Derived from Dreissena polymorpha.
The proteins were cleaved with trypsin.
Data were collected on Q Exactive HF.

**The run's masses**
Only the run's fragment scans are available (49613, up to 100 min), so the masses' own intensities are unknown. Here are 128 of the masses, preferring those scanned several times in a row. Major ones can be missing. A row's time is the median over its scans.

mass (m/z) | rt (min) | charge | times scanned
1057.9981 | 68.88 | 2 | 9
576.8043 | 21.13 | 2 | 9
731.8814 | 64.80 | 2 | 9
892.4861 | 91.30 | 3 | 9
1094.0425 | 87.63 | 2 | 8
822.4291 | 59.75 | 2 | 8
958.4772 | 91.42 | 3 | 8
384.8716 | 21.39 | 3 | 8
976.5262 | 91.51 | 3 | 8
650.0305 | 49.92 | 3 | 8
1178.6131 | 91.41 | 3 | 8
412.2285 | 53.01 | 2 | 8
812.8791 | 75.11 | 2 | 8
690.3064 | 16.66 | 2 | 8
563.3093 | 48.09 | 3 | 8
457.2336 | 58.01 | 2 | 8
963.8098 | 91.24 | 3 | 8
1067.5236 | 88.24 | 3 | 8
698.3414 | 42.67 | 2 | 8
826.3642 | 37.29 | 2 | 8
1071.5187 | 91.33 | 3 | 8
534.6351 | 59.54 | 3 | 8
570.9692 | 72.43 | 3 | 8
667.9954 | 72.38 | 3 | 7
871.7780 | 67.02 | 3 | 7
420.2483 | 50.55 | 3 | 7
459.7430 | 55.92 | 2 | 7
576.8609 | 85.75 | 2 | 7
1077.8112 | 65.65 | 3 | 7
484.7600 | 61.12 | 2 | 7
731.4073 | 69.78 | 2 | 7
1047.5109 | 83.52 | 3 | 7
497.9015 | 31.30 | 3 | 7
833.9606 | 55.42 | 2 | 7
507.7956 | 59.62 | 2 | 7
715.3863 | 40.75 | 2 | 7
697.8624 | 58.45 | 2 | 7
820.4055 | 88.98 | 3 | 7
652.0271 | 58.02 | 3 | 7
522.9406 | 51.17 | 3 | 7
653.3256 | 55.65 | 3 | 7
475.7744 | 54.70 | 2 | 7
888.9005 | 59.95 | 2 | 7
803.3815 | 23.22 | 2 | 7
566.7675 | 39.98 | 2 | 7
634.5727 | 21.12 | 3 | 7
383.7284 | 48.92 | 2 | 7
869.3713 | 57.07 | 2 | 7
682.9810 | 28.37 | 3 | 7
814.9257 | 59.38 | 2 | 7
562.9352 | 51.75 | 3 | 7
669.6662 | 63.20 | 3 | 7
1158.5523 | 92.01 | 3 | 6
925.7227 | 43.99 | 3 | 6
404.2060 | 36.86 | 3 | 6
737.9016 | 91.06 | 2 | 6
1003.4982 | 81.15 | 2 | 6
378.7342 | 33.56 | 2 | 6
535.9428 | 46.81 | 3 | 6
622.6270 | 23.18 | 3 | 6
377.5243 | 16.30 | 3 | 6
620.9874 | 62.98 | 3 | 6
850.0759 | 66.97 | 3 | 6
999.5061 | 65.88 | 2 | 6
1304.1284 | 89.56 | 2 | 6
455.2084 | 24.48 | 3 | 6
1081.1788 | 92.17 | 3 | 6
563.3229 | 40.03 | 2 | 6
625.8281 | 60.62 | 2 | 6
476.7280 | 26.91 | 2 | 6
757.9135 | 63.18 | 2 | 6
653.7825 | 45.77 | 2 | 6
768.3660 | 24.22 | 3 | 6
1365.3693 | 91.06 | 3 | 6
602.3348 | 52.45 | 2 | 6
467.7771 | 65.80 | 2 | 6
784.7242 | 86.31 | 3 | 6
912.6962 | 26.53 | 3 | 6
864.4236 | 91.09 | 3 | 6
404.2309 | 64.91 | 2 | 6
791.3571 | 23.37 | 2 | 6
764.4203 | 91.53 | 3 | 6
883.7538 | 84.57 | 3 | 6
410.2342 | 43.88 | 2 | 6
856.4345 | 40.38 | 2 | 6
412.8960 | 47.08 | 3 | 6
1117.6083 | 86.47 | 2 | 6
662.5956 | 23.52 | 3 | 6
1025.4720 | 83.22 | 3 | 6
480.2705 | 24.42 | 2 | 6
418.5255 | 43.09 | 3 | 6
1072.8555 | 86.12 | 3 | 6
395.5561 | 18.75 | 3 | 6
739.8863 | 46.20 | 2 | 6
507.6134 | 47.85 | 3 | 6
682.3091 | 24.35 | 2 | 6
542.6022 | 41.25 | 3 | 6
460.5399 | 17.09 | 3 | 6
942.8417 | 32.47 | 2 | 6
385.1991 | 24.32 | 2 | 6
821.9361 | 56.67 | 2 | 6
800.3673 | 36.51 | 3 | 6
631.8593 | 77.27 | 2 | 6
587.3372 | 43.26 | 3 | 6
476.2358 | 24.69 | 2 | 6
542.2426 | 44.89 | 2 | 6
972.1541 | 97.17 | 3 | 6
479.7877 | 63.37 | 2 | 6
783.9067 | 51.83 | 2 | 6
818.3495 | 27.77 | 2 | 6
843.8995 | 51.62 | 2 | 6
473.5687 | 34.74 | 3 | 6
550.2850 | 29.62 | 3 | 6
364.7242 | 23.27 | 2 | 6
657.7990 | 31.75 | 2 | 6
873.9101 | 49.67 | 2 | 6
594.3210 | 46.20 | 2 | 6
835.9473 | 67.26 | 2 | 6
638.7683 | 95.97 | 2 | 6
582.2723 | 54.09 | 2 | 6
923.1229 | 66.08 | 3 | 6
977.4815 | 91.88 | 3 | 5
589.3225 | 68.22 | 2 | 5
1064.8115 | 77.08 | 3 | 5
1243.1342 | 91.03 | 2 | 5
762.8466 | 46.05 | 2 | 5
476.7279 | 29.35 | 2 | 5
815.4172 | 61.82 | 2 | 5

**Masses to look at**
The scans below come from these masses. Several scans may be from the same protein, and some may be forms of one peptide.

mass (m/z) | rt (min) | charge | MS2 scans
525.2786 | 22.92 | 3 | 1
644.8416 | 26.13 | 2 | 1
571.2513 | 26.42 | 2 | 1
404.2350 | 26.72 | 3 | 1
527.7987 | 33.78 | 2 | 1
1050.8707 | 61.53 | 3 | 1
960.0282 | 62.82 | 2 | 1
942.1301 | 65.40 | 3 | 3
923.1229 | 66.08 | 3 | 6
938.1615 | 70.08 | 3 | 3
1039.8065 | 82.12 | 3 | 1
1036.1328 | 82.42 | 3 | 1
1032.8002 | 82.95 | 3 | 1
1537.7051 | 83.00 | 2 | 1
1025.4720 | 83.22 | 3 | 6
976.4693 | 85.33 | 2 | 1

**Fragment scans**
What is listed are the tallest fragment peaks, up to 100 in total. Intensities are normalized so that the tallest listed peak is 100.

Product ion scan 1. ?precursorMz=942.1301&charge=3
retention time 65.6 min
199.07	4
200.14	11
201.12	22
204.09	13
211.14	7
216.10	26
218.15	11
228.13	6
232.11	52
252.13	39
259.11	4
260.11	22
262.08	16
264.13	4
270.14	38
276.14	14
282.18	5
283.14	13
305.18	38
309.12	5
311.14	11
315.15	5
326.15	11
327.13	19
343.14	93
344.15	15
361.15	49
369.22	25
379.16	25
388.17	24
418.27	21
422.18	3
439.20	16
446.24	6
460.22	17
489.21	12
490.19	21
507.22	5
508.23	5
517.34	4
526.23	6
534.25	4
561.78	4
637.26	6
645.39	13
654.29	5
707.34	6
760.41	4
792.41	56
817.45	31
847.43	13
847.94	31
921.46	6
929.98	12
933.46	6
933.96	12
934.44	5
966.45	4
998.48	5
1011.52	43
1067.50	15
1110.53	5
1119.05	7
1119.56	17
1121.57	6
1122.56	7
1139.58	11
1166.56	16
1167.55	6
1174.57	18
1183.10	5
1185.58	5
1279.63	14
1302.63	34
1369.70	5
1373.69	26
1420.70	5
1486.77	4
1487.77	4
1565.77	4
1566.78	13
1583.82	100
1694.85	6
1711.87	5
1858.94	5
Likeliest peptide: VTC(+57.02)VQSQYFQPLAYQH(+57.02)GDQVLSAK (prob. 75%)
From: Vitellogenin domain-containing protein (DPMN_192633, A0A9D4BFA6), if the peptide is right
Assignments:
218.15 y2
305.18 y3
418.27 y4
517.34 y5
645.39 y6
760.41 y7
817.45 y8
1011.52 y9
1139.58 y10
1302.63 y11
1373.69 y12
1486.77 y13
1583.82 y14
792.41 y14^2
1711.87 y15
1858.94 y16
929.98 y16^2
1119.05 y19^2
201.12 b2
361.15 b3
460.22 b4
966.45 b8
200.14 y2-H2O
1121.57 y10-H2O
1122.56 y10-NH3
561.78 y10-NH3^2
1566.78 y14-NH3
1694.85 y15-NH3
847.43 y15-H2O^2
847.94 y15-NH3^2
921.46 y16-NH3^2
1110.53 y19-NH3^2
1174.57 y20-NH3^2
343.14 b3-H2O
211.14 int PL
216.10 int QS
228.13 int VQ
232.11 int C(+57.02)V-CO
260.11 int C(+57.02)V
262.08 int TC(+57.02)
276.14 int FQ
282.18 int PLA
283.14 int YF-CO
311.14 int YF
379.16 int SQY
388.17 int C(+57.02)VQ
439.20 int QYF
489.21 int TC(+57.02)VQ
507.22 int QSQY
526.23 int SQYF
1119.56 y19^2+i
1487.77 y13+i

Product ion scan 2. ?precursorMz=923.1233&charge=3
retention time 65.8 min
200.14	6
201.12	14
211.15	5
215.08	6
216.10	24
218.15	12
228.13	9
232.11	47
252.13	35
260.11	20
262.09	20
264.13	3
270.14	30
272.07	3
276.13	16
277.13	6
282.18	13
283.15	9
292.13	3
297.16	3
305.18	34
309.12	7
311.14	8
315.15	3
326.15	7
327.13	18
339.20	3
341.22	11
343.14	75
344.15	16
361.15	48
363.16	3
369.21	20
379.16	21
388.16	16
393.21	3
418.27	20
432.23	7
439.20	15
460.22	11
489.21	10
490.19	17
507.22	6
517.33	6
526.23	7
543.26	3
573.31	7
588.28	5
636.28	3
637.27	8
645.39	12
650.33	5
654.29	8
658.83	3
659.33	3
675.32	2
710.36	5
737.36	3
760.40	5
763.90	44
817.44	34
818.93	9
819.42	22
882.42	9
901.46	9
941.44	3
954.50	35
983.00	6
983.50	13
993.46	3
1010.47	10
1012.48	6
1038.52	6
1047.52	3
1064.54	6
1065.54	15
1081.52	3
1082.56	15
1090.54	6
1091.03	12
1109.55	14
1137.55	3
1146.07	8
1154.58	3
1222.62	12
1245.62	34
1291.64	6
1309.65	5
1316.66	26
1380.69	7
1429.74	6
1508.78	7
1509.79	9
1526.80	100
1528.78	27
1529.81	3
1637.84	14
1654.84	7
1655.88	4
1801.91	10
Likeliest peptide: VTC(+57.02)VQSQYFQPLAYQHGDQVLSAK (prob. 99%)
From: Vitellogenin domain-containing protein (DPMN_192633, A0A9D4BFA6)
Assignments:
218.15 y2
305.18 y3
418.27 y4
517.33 y5
645.39 y6
817.44 y8
954.50 y9
1082.56 y10
1245.62 y11
1316.66 y12
658.83 y12^2
1429.74 y13
1526.80 y14
763.90 y14^2
1654.84 y15
1801.91 y16
901.46 y16^2
983.00 y17^2
1090.54 y19^2
1154.58 y20^2
201.12 b2
361.15 b3
460.22 b4
588.28 b5
675.32 b6
200.14 y2-H2O
1064.54 y10-H2O
1065.54 y10-NH3
650.33 y12-NH3^2
1508.78 y14-H2O
1509.79 y14-NH3
1637.84 y15-NH3
818.93 y15-H2O^2
819.42 y15-NH3^2
1038.52 y18-NH3^2
1146.07 y20-NH3^2
343.14 b3-H2O
432.23 a4
211.15 int PL
216.10 int QS
228.13 int VQ
232.11 int C(+57.02)V-CO
260.11 int C(+57.02)V
262.09 int TC(+57.02)
264.13 int QY-CO
276.13 int FQ
282.18 int PLA
283.15 int YF-CO
292.13 int QY
311.14 int YF
326.15 int QSQ-H2O
339.20 int QPL
341.22 int QVL
344.15 int QSQ
363.16 int AYQ
379.16 int SQY
388.16 int C(+57.02)VQ
439.20 int QYF
489.21 int TC(+57.02)VQ
507.22 int QSQY
526.23 int SQYF
573.31 int PLAYQ
710.36 int PLAYQH
659.33 y12^2+i
983.50 y17^2+i

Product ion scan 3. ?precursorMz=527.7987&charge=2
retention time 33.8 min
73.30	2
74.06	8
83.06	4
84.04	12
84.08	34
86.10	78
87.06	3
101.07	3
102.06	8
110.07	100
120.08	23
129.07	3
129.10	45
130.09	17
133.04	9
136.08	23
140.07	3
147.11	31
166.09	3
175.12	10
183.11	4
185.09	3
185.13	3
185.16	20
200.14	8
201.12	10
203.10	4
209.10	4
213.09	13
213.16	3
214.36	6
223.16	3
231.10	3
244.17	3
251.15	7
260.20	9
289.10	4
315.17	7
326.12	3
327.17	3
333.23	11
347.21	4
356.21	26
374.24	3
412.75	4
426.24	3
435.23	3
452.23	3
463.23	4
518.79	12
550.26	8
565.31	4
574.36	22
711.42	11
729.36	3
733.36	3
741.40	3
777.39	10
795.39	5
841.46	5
Likeliest peptide: ETLHSLNIK (prob. 99%)
From: Vitellogenin domain-containing protein (DPMN_192633, A0A9D4BFA6)
Assignments:
147.11 y1
260.20 y2
374.24 y3
244.17 y4^2
574.36 y5
711.42 y6
356.21 y6^2
412.75 y7^2
231.10 b2
129.10 y1-H2O
130.09 y1-NH3
347.21 y6-H2O^2
213.09 b2-H2O
463.23 b4-H2O
550.26 b5-H2O
777.39 b7-H2O
102.06 a1
203.10 a2
518.79 precursor-H2O^2
183.11 int SL-H2O
201.12 int SL
223.16 int LH-CO
251.15 int LH
315.17 int SLN
452.23 int HSLN
74.06 immonium T
84.04 immonium E-H2O
84.08 immonium K-NH3
86.10 immonium L/I
87.06 immonium N
110.07 immonium H

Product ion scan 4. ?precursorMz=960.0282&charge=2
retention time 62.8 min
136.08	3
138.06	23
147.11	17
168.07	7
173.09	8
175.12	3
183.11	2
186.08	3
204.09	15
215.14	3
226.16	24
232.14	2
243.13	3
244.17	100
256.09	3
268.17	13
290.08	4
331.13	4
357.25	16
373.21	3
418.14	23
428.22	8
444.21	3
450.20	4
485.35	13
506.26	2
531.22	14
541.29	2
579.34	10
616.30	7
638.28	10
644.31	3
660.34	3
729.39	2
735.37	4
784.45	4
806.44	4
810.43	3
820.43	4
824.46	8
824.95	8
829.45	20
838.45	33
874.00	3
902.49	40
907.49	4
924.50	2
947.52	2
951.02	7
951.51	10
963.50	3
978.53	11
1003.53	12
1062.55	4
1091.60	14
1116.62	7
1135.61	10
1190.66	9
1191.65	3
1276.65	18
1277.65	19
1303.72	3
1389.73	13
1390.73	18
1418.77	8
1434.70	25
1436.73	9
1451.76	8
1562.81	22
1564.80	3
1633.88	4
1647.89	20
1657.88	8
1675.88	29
Likeliest peptide: ATISQDLVLATPSDKLPK, carrying a sodium ion in place of a proton (+21.982 Da) at an undetermined site (prob. 90%)
From: Vitellogenin domain-containing protein (DPMN_192633, A0A9D4BFA6)
Assignments:
147.11 y1
244.17 y2
357.25 y3
485.35 y4
806.44 y7
907.49 y8
978.53 y9
1091.60 y10
1190.66 y11
1418.77 y13
1633.88 y15
874.00 y16^2
924.50 y17^2
173.09 b2
373.21 b4
616.30 b6
729.39 b7
1434.70 b14
1562.81 b15
1675.88 b16
838.45 b16^2
226.16 y2-H2O
268.17 b3-H2O
810.43 b8-H2O
1657.88 b16-H2O
829.45 b16-H2O^2
1647.89 a16
951.02 precursor-H2O^2
951.51 precursor-NH3^2
215.14 int TI
331.13 int SQD
444.21 int ISQD
450.20 int PSD(+21.98)K

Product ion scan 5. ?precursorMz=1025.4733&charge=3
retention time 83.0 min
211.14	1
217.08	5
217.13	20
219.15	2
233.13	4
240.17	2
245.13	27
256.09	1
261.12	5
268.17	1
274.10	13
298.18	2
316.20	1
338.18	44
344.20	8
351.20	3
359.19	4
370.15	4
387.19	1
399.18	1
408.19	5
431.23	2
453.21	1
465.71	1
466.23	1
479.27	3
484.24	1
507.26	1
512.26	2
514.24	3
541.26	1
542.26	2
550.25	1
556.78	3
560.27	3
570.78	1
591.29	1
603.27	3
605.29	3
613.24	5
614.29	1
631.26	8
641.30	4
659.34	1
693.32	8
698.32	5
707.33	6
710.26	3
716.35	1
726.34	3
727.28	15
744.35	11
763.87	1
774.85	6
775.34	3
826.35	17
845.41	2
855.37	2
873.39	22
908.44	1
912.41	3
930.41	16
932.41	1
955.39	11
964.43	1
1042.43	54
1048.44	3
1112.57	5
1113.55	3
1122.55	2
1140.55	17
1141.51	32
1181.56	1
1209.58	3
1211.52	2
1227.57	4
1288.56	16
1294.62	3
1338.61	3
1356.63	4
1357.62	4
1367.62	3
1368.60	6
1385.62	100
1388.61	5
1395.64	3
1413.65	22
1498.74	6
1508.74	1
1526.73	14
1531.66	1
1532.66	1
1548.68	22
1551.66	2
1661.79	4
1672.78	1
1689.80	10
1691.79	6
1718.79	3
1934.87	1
Likeliest peptide: TMHGGFLEGPISEGIYPFVSEVNC(+57.02)DYR (prob. 99%)
From: Vitellogenin domain-containing protein (DPMN_192633, A0A9D4BFA6)
Assignments:
338.18 y2
453.21 y3
613.24 y4
727.28 y5
826.35 y6
955.39 y7
1042.43 y8
1288.56 y10
1385.62 y11
693.32 y11^2
1548.68 y12
774.85 y12^2
1718.79 y14
1934.87 y16
370.15 b3
631.26 b6
744.35 b7
873.39 b8
930.41 b9
465.71 b9^2
514.24 b10^2
1140.55 b11
570.78 b11^2
1227.57 b12
614.29 b12^2
1356.63 b13
1413.65 b14
707.33 b14^2
1526.73 b15
763.87 b15^2
1689.80 b16
845.41 b16^2
710.26 y5-NH3
1368.60 y11-NH3
1531.66 y12-NH3
726.34 b7-H2O
855.37 b8-H2O
912.41 b9-H2O
1122.55 b11-H2O
1209.58 b12-H2O
605.29 b12-H2O^2
1338.61 b13-H2O
1395.64 b14-H2O
698.32 b14-H2O^2
603.27 a6
716.35 a7
1498.74 a15
211.14 int PI
217.08 int SE
217.13 int PF-CO
233.13 int YP-CO
245.13 int PF
256.09 int SEG-H2O
261.12 int YP
268.17 int GPI
274.10 int SEG
298.18 int PIS
344.20 int PFV
399.18 int HGGF
408.19 int YPF
431.23 int GIYP
507.26 int YPFV
560.27 int PFVSE
659.34 int PFVSEV
1532.66 y12-NH3+i

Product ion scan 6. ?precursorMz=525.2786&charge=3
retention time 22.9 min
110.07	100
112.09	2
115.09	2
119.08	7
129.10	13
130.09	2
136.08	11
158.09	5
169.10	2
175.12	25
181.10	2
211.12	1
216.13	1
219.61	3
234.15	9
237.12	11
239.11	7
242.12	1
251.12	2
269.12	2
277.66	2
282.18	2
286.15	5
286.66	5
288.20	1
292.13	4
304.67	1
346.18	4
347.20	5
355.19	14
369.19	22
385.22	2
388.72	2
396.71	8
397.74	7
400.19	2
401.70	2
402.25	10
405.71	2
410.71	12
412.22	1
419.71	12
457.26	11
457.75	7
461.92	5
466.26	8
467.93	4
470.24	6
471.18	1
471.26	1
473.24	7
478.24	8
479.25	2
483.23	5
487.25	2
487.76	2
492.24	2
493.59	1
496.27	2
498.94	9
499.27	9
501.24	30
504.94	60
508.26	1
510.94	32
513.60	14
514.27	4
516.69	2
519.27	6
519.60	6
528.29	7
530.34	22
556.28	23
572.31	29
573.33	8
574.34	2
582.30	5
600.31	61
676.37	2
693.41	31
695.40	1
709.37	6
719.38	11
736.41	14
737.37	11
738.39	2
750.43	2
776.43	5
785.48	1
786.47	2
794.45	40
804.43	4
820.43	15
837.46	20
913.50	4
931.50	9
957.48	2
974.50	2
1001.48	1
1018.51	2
Likeliest peptide: ERNTVHTYK(+43.01)NLR (prob. 80%)
From: Vitellogenin domain-containing protein (DPMN_192633, A0A9D4BFA6), if the peptide is right
Assignments:
175.12 y1
288.20 y2
402.25 y3
736.41 y5
837.46 y6
487.76 y7^2
286.15 b2
400.19 b3
501.24 b4
600.31 b5
737.37 b6
369.19 b6^2
419.71 b7^2
1001.48 b8
158.09 y1-NH3
385.22 y3-NH3
719.38 y5-NH3
820.43 y6-NH3
479.25 y7-NH3^2
528.29 y8-H2O^2
269.12 b2-NH3
483.23 b4-H2O
242.12 b4-H2O^2
582.30 b5-H2O
410.71 b7-H2O^2
492.24 b8-H2O^2
473.24 a4
572.31 a5
709.37 a6
519.27 precursor-H2O^3
519.60 precursor-NH3^3
211.12 int HT-CO
239.11 int HT
110.07 immonium H
112.09 immonium R-NH3
136.08 immonium Y

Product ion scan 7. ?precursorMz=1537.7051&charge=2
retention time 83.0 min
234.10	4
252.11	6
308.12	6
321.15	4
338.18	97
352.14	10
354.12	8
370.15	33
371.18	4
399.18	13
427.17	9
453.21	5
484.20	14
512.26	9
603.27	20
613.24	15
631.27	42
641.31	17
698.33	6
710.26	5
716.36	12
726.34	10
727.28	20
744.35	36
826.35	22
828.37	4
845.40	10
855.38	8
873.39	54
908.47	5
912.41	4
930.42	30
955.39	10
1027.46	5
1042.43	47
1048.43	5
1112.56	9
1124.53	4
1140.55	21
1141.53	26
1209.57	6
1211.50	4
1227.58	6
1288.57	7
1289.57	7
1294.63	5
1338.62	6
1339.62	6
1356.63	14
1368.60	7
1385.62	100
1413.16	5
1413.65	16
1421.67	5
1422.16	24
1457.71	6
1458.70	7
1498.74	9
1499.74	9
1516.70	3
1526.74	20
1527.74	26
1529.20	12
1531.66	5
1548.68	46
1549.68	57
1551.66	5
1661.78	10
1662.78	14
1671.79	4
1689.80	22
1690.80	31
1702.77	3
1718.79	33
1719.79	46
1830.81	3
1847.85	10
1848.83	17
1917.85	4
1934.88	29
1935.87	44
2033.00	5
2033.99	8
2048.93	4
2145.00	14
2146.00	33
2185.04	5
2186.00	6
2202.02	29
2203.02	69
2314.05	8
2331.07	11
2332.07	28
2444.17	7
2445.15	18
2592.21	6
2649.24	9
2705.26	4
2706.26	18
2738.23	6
The same neutral mass as scan 5, at another charge and at about the same time. The peaks in common include scan 5's y5, y6, y7, y8, y10, y11, y12 and y14.
Likeliest peptide: TMHGGFLEGPISEGIYPFVSEVNC(+57.02)DYR (prob. 99%)
From: Vitellogenin domain-containing protein (DPMN_192633, A0A9D4BFA6)
Assignments:
338.18 y2
453.21 y3
613.24 y4
727.28 y5
826.35 y6
955.39 y7
1042.43 y8
1288.57 y10
1385.62 y11
1548.68 y12
1661.78 y13
1718.79 y14
1847.85 y15
2145.00 y18
2202.02 y19
2331.07 y20
2444.17 y21
2705.26 y24
1421.67 y25^2
370.15 b3
427.17 b4
484.20 b5
631.27 b6
744.35 b7
873.39 b8
930.42 b9
1027.46 b10
1140.55 b11
1227.58 b12
1356.63 b13
1413.65 b14
1526.74 b15
1689.80 b16
845.40 b16^2
2033.00 b19
321.15 y2-NH3
710.26 y5-NH3
1368.60 y11-NH3
1531.66 y12-NH3
1830.81 y15-NH3
1917.85 y16-NH3
2314.05 y20-NH3
1413.16 y25-NH3^2
352.14 b3-H2O
726.34 b7-H2O
855.38 b8-H2O
912.41 b9-H2O
1209.57 b12-H2O
1338.62 b13-H2O
698.33 b14-H2O^2
1671.79 b16-H2O
2445.15 b23-NH3
399.18 a4
603.27 a6
716.36 a7
1112.56 a11
1498.74 a15
1529.20 precursor-NH3^2
252.11 int HGG
1289.57 y10+i
1339.62 b13-H2O+i
1499.74 a15+i
1527.74 b15+i
1549.68 y12+i
1662.78 y13+i
1690.80 b16+i
1719.79 y14+i
2033.99 b19+i
2146.00 y18+i
2203.02 y19+i
2332.07 y20+i

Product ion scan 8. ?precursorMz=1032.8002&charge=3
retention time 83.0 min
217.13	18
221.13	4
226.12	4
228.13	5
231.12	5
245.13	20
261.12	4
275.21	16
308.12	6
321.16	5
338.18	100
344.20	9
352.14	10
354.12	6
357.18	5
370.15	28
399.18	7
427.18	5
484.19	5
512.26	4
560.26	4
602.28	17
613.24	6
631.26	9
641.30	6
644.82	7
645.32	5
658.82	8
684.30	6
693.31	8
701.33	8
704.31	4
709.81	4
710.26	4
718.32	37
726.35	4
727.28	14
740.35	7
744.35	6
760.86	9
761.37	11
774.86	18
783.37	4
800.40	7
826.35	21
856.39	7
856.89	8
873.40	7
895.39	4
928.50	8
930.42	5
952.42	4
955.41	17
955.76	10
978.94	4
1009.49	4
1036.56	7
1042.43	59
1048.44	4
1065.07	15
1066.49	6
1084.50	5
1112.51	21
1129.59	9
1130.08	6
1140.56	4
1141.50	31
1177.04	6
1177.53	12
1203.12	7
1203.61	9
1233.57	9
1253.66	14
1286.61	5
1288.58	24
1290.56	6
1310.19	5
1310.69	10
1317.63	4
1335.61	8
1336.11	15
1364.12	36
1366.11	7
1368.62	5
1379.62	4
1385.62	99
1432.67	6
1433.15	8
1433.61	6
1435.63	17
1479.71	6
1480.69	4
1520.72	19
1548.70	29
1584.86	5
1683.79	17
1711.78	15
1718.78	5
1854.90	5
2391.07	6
Relative to scan 5, this peptide measures about 21.98 Da heavier. Shared peaks include that scan's y5, y6, y7, y8, y10, y11, y11^2 and y14. Shifted by that mass, divided by the ion's charge: that scan's b14 to 1435.63, b14^2 to 718.32, b15 to 1548.70, b15^2 to 774.86, b16 to 1711.78.
Likeliest peptide: TMHGGFLEGPISEGIYPFVSEVNC(+57.02)DYR with a sodium ion in place of a proton (+21.982 Da); the site is not settled (prob. 90%)
From: Vitellogenin domain-containing protein (DPMN_192633, A0A9D4BFA6)
Assignments:
338.18 y2
613.24 y4
727.28 y5
826.35 y6
955.41 y7
1042.43 y8
1141.50 y9
1288.58 y10
1385.62 y11
693.31 y11^2
1718.78 y14
978.94 y16^2
1112.51 y19^2
1177.04 y20^2
1233.57 y21^2
1335.61 y23^2
1364.12 y24^2
1432.67 y25^2
370.15 b3
427.18 b4
484.19 b5
631.26 b6
744.35 b7
873.40 b8
930.42 b9
1140.56 b11
1435.63 b14
718.32 b14^2
1548.70 b15
774.86 b15^2
1711.78 b16
856.39 b16^2
321.16 y2-NH3
710.26 y5-NH3
1368.62 y11-NH3
684.30 y11-H2O^2
352.14 b3-H2O
726.35 b7-H2O
1520.72 a15
1683.79 a16
217.13 int PF-CO
245.13 int PF
261.12 int YP
344.20 int PFV
399.18 int HGGF
856.89 b16^2+i
1177.53 y20^2+i
1336.11 y23^2+i

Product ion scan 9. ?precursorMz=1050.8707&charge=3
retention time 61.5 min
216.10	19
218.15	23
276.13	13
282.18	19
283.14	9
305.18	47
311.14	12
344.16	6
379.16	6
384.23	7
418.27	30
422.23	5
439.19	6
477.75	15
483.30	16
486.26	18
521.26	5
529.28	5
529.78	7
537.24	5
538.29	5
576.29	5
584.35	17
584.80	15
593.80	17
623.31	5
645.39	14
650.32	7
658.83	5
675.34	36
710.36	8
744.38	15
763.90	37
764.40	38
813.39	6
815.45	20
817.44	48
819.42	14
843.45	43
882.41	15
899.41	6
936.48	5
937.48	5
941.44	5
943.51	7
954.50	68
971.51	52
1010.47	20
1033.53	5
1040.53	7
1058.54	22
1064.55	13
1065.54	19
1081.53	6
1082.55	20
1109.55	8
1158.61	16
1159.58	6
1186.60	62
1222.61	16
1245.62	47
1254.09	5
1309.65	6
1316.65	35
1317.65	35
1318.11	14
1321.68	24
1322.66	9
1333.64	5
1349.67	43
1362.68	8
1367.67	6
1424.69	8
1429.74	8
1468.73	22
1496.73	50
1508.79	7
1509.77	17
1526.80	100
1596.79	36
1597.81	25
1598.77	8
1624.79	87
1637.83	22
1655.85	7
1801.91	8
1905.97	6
Relative to scan 2, the neutral mass is about 383.24 Da heavier. The peaks in common include scan 2's y10, y11, y12, y12^2, y13, y14, y14^2 and y16. Shifted by that mass: scan 2's b3 to 744.38 (b6 here), b4 to 843.45 (b7 here), b5 to 971.51 (b8 here), b6 to 1058.54 (b9 here).
Likeliest peptide: LNRVTC(+57.02)VQSQYFQPLAYQHGDQVLSAK (prob. 90%)
From: Vitellogenin domain-containing protein (DPMN_192633, A0A9D4BFA6)
Assignments:
218.15 y2
305.18 y3
418.27 y4
645.39 y6
817.44 y8
954.50 y9
477.75 y9^2
1082.55 y10
1245.62 y11
623.31 y11^2
1316.65 y12
658.83 y12^2
1429.74 y13
1526.80 y14
763.90 y14^2
1801.91 y16
384.23 b3
483.30 b4
584.35 b5
744.38 b6
843.45 b7
422.23 b7^2
971.51 b8
486.26 b8^2
1058.54 b9
529.78 b9^2
1186.60 b10
593.80 b10^2
1349.67 b11
675.34 b11^2
1496.73 b12
1624.79 b13
1905.97 b16
936.48 y9-H2O
937.48 y9-NH3
1064.55 y10-H2O
1065.54 y10-NH3
650.32 y12-NH3^2
1508.79 y14-H2O
1509.77 y14-NH3
1637.83 y15-NH3
819.42 y15-NH3^2
1081.53 y19-H2O^2
1040.53 b9-H2O
521.26 b9-NH3^2
584.80 b10-H2O^2
815.45 a7
943.51 a8
1158.61 a10
1468.73 a12
1596.79 a13
216.10 int QS
276.13 int FQ
282.18 int PLA
283.14 int YF-CO
311.14 int YF
344.16 int QSQ
379.16 int SQY
710.36 int PLAYQH
764.40 y14^2+i
1317.65 y12+i

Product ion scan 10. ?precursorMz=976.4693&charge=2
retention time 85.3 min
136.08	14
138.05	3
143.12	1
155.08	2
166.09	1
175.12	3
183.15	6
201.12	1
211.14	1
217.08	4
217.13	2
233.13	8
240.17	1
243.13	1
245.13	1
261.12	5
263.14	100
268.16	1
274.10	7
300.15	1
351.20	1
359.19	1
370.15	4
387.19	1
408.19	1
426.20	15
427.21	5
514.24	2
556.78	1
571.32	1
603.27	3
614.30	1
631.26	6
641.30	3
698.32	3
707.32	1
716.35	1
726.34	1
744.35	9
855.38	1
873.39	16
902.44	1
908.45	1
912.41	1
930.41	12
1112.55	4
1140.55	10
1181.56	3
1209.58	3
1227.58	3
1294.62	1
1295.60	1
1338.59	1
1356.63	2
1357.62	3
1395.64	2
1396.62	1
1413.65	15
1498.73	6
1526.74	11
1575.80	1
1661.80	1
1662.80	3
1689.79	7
Against scan 7, this peptide measures about 1122.47 Da lighter. The peaks in common include that scan's b8, b9, b11, b12, b13, b14, b15 and b16. Shifted by that mass: that scan's y11 to 263.14 (y2 here), y12 to 426.20 (y3 here).
Likeliest peptide: TMHGGFLEGPISEGIYPF (prob. 99%)
From: Vitellogenin domain-containing protein (DPMN_192633, A0A9D4BFA6)
Assignments:
166.09 y1
263.14 y2
426.20 y3
370.15 b3
631.26 b6
744.35 b7
873.39 b8
930.41 b9
514.24 b10^2
1140.55 b11
1227.58 b12
614.30 b12^2
1356.63 b13
1413.65 b14
707.32 b14^2
1526.74 b15
1689.79 b16
245.13 y2-H2O
408.19 y3-H2O
726.34 b7-H2O
855.38 b8-H2O
1209.58 b12-H2O
1395.64 b14-H2O
698.32 b14-H2O^2
603.27 a6
716.35 a7
1112.55 a11
1498.73 a15
1661.80 a16
155.08 int GP
183.15 int PI-CO
201.12 int IS
211.14 int PI
217.08 int SE
233.13 int YP-CO
243.13 int LE
261.12 int YP
268.16 int GPI
274.10 int SEG
300.15 int LEG
387.19 int ISEG
136.08 immonium Y
1662.80 a16+i

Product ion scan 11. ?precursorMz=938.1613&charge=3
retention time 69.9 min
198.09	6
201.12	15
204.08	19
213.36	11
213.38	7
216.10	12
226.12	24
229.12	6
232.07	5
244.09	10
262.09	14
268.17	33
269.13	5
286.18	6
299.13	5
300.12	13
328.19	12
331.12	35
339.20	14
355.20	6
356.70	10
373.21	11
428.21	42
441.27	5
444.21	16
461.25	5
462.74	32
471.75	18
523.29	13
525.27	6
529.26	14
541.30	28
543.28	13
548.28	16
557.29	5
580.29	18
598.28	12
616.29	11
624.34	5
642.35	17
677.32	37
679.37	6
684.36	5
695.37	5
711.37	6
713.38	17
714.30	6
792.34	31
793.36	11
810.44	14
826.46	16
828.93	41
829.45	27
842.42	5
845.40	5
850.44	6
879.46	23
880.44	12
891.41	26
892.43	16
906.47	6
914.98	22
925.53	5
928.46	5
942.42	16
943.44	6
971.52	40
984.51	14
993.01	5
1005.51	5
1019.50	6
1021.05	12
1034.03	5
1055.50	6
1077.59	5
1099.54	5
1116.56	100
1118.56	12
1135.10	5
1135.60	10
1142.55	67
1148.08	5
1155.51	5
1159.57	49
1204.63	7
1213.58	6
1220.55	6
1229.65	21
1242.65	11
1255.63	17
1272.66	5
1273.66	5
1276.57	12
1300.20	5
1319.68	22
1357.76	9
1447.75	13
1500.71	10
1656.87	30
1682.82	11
Likeliest peptide: no confident match

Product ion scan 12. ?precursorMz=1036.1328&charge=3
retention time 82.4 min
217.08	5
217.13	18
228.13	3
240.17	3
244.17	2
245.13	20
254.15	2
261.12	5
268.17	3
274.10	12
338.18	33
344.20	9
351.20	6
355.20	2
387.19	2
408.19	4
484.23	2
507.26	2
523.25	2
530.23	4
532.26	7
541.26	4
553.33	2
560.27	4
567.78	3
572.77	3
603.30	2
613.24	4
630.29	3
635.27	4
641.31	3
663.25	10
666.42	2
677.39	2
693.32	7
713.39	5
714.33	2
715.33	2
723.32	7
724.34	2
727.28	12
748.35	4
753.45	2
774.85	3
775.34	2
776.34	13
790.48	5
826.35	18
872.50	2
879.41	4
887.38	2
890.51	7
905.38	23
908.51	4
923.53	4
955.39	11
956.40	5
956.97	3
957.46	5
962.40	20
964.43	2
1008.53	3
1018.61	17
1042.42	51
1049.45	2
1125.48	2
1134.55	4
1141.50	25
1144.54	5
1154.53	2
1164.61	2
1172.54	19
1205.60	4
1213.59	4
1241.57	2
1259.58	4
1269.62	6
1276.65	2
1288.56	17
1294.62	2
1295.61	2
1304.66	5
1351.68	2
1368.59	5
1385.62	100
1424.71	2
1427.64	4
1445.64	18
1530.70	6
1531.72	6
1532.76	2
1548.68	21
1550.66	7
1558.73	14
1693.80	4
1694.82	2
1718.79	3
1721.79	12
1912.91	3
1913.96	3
Against scan 5, the neutral mass is about 31.98 Da heavier. Shared peaks include that scan's y7, y8, y10, y11, y11^2, y12, y12^2 and y14. Shifted by that mass, divided by the ion's charge: that scan's b6 to 663.25, b7 to 776.34, b8 to 905.38, b9 to 962.40, b10^2 to 530.23.
Likeliest peptide: TM(+31.99)HGGFLEGPISEGIYPFVSEVNC(+57.02)DYR (prob. 80%)
From: Vitellogenin domain-containing protein (DPMN_192633, A0A9D4BFA6), if the peptide is right
Assignments:
338.18 y2
613.24 y4
727.28 y5
826.35 y6
955.39 y7
1042.42 y8
1141.50 y9
1288.56 y10
1385.62 y11
693.32 y11^2
1548.68 y12
774.85 y12^2
1718.79 y14
663.25 b6
776.34 b7
905.38 b8
962.40 b9
530.23 b10^2
1172.54 b11
1259.58 b12
630.29 b12^2
1445.64 b14
723.32 b14^2
1558.73 b15
1721.79 b16
1368.59 y11-NH3
887.38 b8-H2O
1154.53 b11-H2O
1241.57 b12-H2O
1693.80 a16
217.08 int SE
217.13 int PF-CO
245.13 int PF
261.12 int YP
268.17 int GPI
274.10 int SEG
344.20 int PFV
355.20 int GPIS
387.19 int ISEG
408.19 int YPF
507.26 int YPFV
560.27 int PFVSE

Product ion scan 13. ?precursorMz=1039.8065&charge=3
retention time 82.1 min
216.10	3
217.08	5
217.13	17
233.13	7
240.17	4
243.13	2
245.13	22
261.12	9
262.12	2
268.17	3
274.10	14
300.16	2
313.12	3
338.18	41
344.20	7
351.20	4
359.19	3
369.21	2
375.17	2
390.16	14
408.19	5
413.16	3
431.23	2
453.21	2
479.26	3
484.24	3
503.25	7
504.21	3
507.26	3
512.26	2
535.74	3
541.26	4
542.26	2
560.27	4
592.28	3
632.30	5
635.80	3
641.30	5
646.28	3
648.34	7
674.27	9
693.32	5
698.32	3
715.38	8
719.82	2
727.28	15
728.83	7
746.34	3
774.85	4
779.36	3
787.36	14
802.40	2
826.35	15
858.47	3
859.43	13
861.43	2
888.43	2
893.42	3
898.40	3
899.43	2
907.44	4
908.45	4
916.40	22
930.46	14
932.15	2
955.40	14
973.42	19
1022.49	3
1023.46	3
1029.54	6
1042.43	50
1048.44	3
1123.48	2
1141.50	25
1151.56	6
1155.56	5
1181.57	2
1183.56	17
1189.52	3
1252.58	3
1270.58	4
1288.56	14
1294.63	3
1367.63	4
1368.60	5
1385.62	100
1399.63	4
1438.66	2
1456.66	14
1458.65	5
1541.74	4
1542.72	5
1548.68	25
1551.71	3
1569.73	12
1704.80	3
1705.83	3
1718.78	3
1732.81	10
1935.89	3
Likeliest peptide: (+43.01)-TMHGGFLEGPISEGIYPFVSEVNC(+57.02)DYR (prob. 40%)
From: Vitellogenin domain-containing protein (DPMN_192633, A0A9D4BFA6), if the peptide is right
Assignments:
338.18 y2
453.21 y3
727.28 y5
826.35 y6
955.40 y7
1042.43 y8
1141.50 y9
1288.56 y10
1385.62 y11
693.32 y11^2
1548.68 y12
774.85 y12^2
1718.78 y14
413.16 b3
674.27 b6
787.36 b7
916.40 b8
973.42 b9
535.74 b10^2
1183.56 b11
592.28 b11^2
1270.58 b12
635.80 b12^2
1399.63 b13
1456.66 b14
728.83 b14^2
1569.73 b15
1732.81 b16
1123.48 y9-H2O
1368.60 y11-NH3
898.40 b8-H2O
1252.58 b12-H2O
1438.66 b14-H2O
719.82 b14-H2O^2
1551.71 b15-H2O
646.28 a6
1155.56 a11
1541.74 a15
1704.80 a16
217.08 int SE
217.13 int PF-CO
233.13 int YP-CO
243.13 int LE
245.13 int PF
261.12 int YP
262.12 int GGF
268.17 int GPI
274.10 int SEG
300.16 int LEG
344.20 int PFV
408.19 int YPF
431.23 int GIYP
484.24 int PISEG
507.26 int YPFV
560.27 int PFVSE

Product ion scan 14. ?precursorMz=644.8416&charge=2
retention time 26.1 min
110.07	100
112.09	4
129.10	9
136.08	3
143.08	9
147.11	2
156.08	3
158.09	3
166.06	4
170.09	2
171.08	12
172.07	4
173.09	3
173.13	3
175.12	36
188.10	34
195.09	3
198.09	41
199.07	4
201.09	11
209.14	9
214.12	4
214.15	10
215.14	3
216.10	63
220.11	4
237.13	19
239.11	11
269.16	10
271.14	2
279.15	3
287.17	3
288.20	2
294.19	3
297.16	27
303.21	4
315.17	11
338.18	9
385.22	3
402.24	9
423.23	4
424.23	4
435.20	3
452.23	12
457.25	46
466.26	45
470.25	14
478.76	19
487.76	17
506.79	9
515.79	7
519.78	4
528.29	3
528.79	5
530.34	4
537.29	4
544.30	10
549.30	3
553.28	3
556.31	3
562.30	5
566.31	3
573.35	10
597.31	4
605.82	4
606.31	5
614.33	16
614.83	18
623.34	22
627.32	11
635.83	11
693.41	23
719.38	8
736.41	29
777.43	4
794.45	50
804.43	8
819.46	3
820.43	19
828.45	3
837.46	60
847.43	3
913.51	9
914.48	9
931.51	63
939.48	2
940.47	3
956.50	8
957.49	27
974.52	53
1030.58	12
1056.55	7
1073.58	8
Likeliest peptide: NTVHTYK(+43.01)NLR (prob. 90%)
From: Vitellogenin domain-containing protein (DPMN_192633, A0A9D4BFA6)
Assignments:
175.12 y1
288.20 y2
402.24 y3
573.35 y4
736.41 y5
837.46 y6
974.52 y7
487.76 y7^2
1073.58 y8
537.29 y8^2
216.10 b2
315.17 b3
452.23 b4
553.28 b5
158.09 y1-NH3
385.22 y3-NH3
556.31 y4-NH3
719.38 y5-NH3
820.43 y6-NH3
956.50 y7-H2O
957.49 y7-NH3
478.76 y7-H2O^2
1056.55 y8-NH3
528.29 y8-H2O^2
198.09 b2-H2O
199.07 b2-NH3
297.16 b3-H2O
435.20 b4-NH3
188.10 a2
287.17 a3
424.23 a4
209.14 int VH-CO
237.13 int VH
239.11 int HT
338.18 int TVH
562.30 int YK(+43.01)NL
110.07 immonium H
112.09 immonium R-NH3
136.08 immonium Y

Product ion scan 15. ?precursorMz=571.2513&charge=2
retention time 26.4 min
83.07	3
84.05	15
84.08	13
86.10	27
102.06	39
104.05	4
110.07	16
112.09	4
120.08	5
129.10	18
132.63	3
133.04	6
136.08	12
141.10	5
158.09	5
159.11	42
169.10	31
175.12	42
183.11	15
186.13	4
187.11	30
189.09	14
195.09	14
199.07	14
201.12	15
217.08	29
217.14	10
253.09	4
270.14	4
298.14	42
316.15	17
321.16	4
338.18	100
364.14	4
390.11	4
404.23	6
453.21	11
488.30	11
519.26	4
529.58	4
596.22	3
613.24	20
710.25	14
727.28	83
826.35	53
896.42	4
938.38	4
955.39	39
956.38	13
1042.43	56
Relative to scan 7, the neutral mass is about 1932.91 Da lighter. Shared peaks include scan 7's y2, y3, y4, y5, y6, y7 and y8.
Likeliest peptide: VSEVNC(+57.02)DYR (prob. 99%)
From: Vitellogenin domain-containing protein (DPMN_192633, A0A9D4BFA6)
Assignments:
175.12 y1
338.18 y2
453.21 y3
613.24 y4
727.28 y5
364.14 y5^2
826.35 y6
955.39 y7
1042.43 y8
187.11 b2
316.15 b3
158.09 y1-NH3
321.16 y2-NH3
596.22 y4-NH3
169.10 b2-H2O
298.14 b3-H2O
159.11 a2
189.09 int SE-CO
199.07 int SE-H2O
217.08 int SE
390.11 int NC(+57.02)D
84.05 immonium E-H2O
102.06 immonium E
112.09 immonium R-NH3
133.04 immonium C(cam)
136.08 immonium Y

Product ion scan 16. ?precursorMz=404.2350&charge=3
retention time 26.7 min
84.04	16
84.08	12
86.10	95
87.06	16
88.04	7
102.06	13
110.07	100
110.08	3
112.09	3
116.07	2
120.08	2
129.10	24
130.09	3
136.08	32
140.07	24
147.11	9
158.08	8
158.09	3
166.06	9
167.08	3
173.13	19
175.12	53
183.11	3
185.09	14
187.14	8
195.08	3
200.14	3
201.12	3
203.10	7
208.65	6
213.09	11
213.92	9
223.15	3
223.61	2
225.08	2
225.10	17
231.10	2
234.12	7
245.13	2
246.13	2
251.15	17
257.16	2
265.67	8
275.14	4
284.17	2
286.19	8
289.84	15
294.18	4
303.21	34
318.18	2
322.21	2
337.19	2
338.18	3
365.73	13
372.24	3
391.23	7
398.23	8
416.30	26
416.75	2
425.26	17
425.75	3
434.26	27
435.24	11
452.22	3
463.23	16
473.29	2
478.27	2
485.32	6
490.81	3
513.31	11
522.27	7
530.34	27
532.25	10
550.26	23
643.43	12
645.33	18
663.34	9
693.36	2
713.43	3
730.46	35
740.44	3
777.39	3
Against scan 3, this peptide measures about 156.10 Da heavier. Shared peaks include that scan's b2. Shifted by that mass, divided by the ion's charge: that scan's y1 to 303.21 (y2 here), y2 to 416.30 (y3 here), y3 to 530.34 (y4 here), y4^2 to 322.21 (y5^2 here), y5 to 730.46 (y6 here).
Likeliest peptide: ETLHSLNIKR (prob. 99%)
From: Vitellogenin domain-containing protein (DPMN_192633, A0A9D4BFA6)
Assignments:
175.12 y1
303.21 y2
416.30 y3
208.65 y3^2
530.34 y4
265.67 y4^2
643.43 y5
322.21 y5^2
730.46 y6
365.73 y6^2
434.26 y7^2
289.84 y7^3
490.81 y8^2
231.10 b2
158.09 y1-NH3
286.19 y2-NH3
200.14 y3-NH3^2
513.31 y4-NH3
257.16 y4-NH3^2
713.43 y6-NH3
425.26 y7-H2O^2
425.75 y7-NH3^2
213.09 b2-H2O
463.23 b4-H2O
550.26 b5-H2O
663.34 b6-H2O
777.39 b7-H2O
102.06 a1
203.10 a2
398.23 precursor-H2O^3
173.13 int SL-CO
183.11 int SL-H2O
201.12 int SL
223.15 int LH-CO
225.10 int HS
251.15 int LH
338.18 int LHS
452.22 int HSLN
84.04 immonium E-H2O
84.08 immonium K-NH3
86.10 immonium L/I
87.06 immonium N
110.07 immonium H
112.09 immonium R-NH3

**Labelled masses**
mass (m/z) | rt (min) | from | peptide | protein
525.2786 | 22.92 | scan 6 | ERNTVHTYK(+43.01)NLR (uncertain) | Vitellogenin domain-containing protein (A0A9D4BFA6), if the peptide is right
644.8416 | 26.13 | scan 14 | NTVHTYK(+43.01)NLR | Vitellogenin domain-containing protein (A0A9D4BFA6)
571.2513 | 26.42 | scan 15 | VSEVNC(+57.02)DYR | Vitellogenin domain-containing protein (A0A9D4BFA6)
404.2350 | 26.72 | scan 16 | ETLHSLNIKR | Vitellogenin domain-containing protein (A0A9D4BFA6)
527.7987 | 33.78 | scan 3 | ETLHSLNIK | Vitellogenin domain-containing protein (A0A9D4BFA6)
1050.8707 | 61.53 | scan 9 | LNRVTC(+57.02)VQSQYFQPLAYQHGDQVLSAK | Vitellogenin domain-containing protein (A0A9D4BFA6)
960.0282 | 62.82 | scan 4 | ATISQDLVLATPSDKLPK plus a sodium ion in place of a proton (+21.982 Da), site not determined | Vitellogenin domain-containing protein (A0A9D4BFA6)
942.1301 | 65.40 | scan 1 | VTC(+57.02)VQSQYFQPLAYQH(+57.02)GDQVLSAK (uncertain) | Vitellogenin domain-containing protein (A0A9D4BFA6), if the peptide is right
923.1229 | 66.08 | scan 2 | VTC(+57.02)VQSQYFQPLAYQHGDQVLSAK | Vitellogenin domain-containing protein (A0A9D4BFA6)
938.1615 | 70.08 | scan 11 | unknown | -
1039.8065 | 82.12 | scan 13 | (+43.01)-TMHGGFLEGPISEGIYPFVSEVNC(+57.02)DYR (only a guess) | Vitellogenin domain-containing protein (A0A9D4BFA6), if the peptide is right
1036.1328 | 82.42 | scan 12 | TM(+31.99)HGGFLEGPISEGIYPFVSEVNC(+57.02)DYR (uncertain) | Vitellogenin domain-containing protein (A0A9D4BFA6), if the peptide is right
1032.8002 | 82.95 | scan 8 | TMHGGFLEGPISEGIYPFVSEVNC(+57.02)DYR + a sodium ion in place of a proton (+21.982 Da) (site open) | Vitellogenin domain-containing protein (A0A9D4BFA6)
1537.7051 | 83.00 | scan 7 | TMHGGFLEGPISEGIYPFVSEVNC(+57.02)DYR | Vitellogenin domain-containing protein (A0A9D4BFA6)
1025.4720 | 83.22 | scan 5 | TMHGGFLEGPISEGIYPFVSEVNC(+57.02)DYR | Vitellogenin domain-containing protein (A0A9D4BFA6)
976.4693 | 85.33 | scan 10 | TMHGGFLEGPISEGIYPF | Vitellogenin domain-containing protein (A0A9D4BFA6)

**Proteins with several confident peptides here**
- Scans 2, 3, 4, 5, 7, 8, 9, 10, 14, 15 and 16: 9 peptides of Vitellogenin domain-containing protein (DPMN_192633, A0A9D4BFA6). These scans cover residues 151-160, 201-210, 231-257 and 264-308 of its 1555 residues. Scans 1, 6, 12 and 13 may belong here too.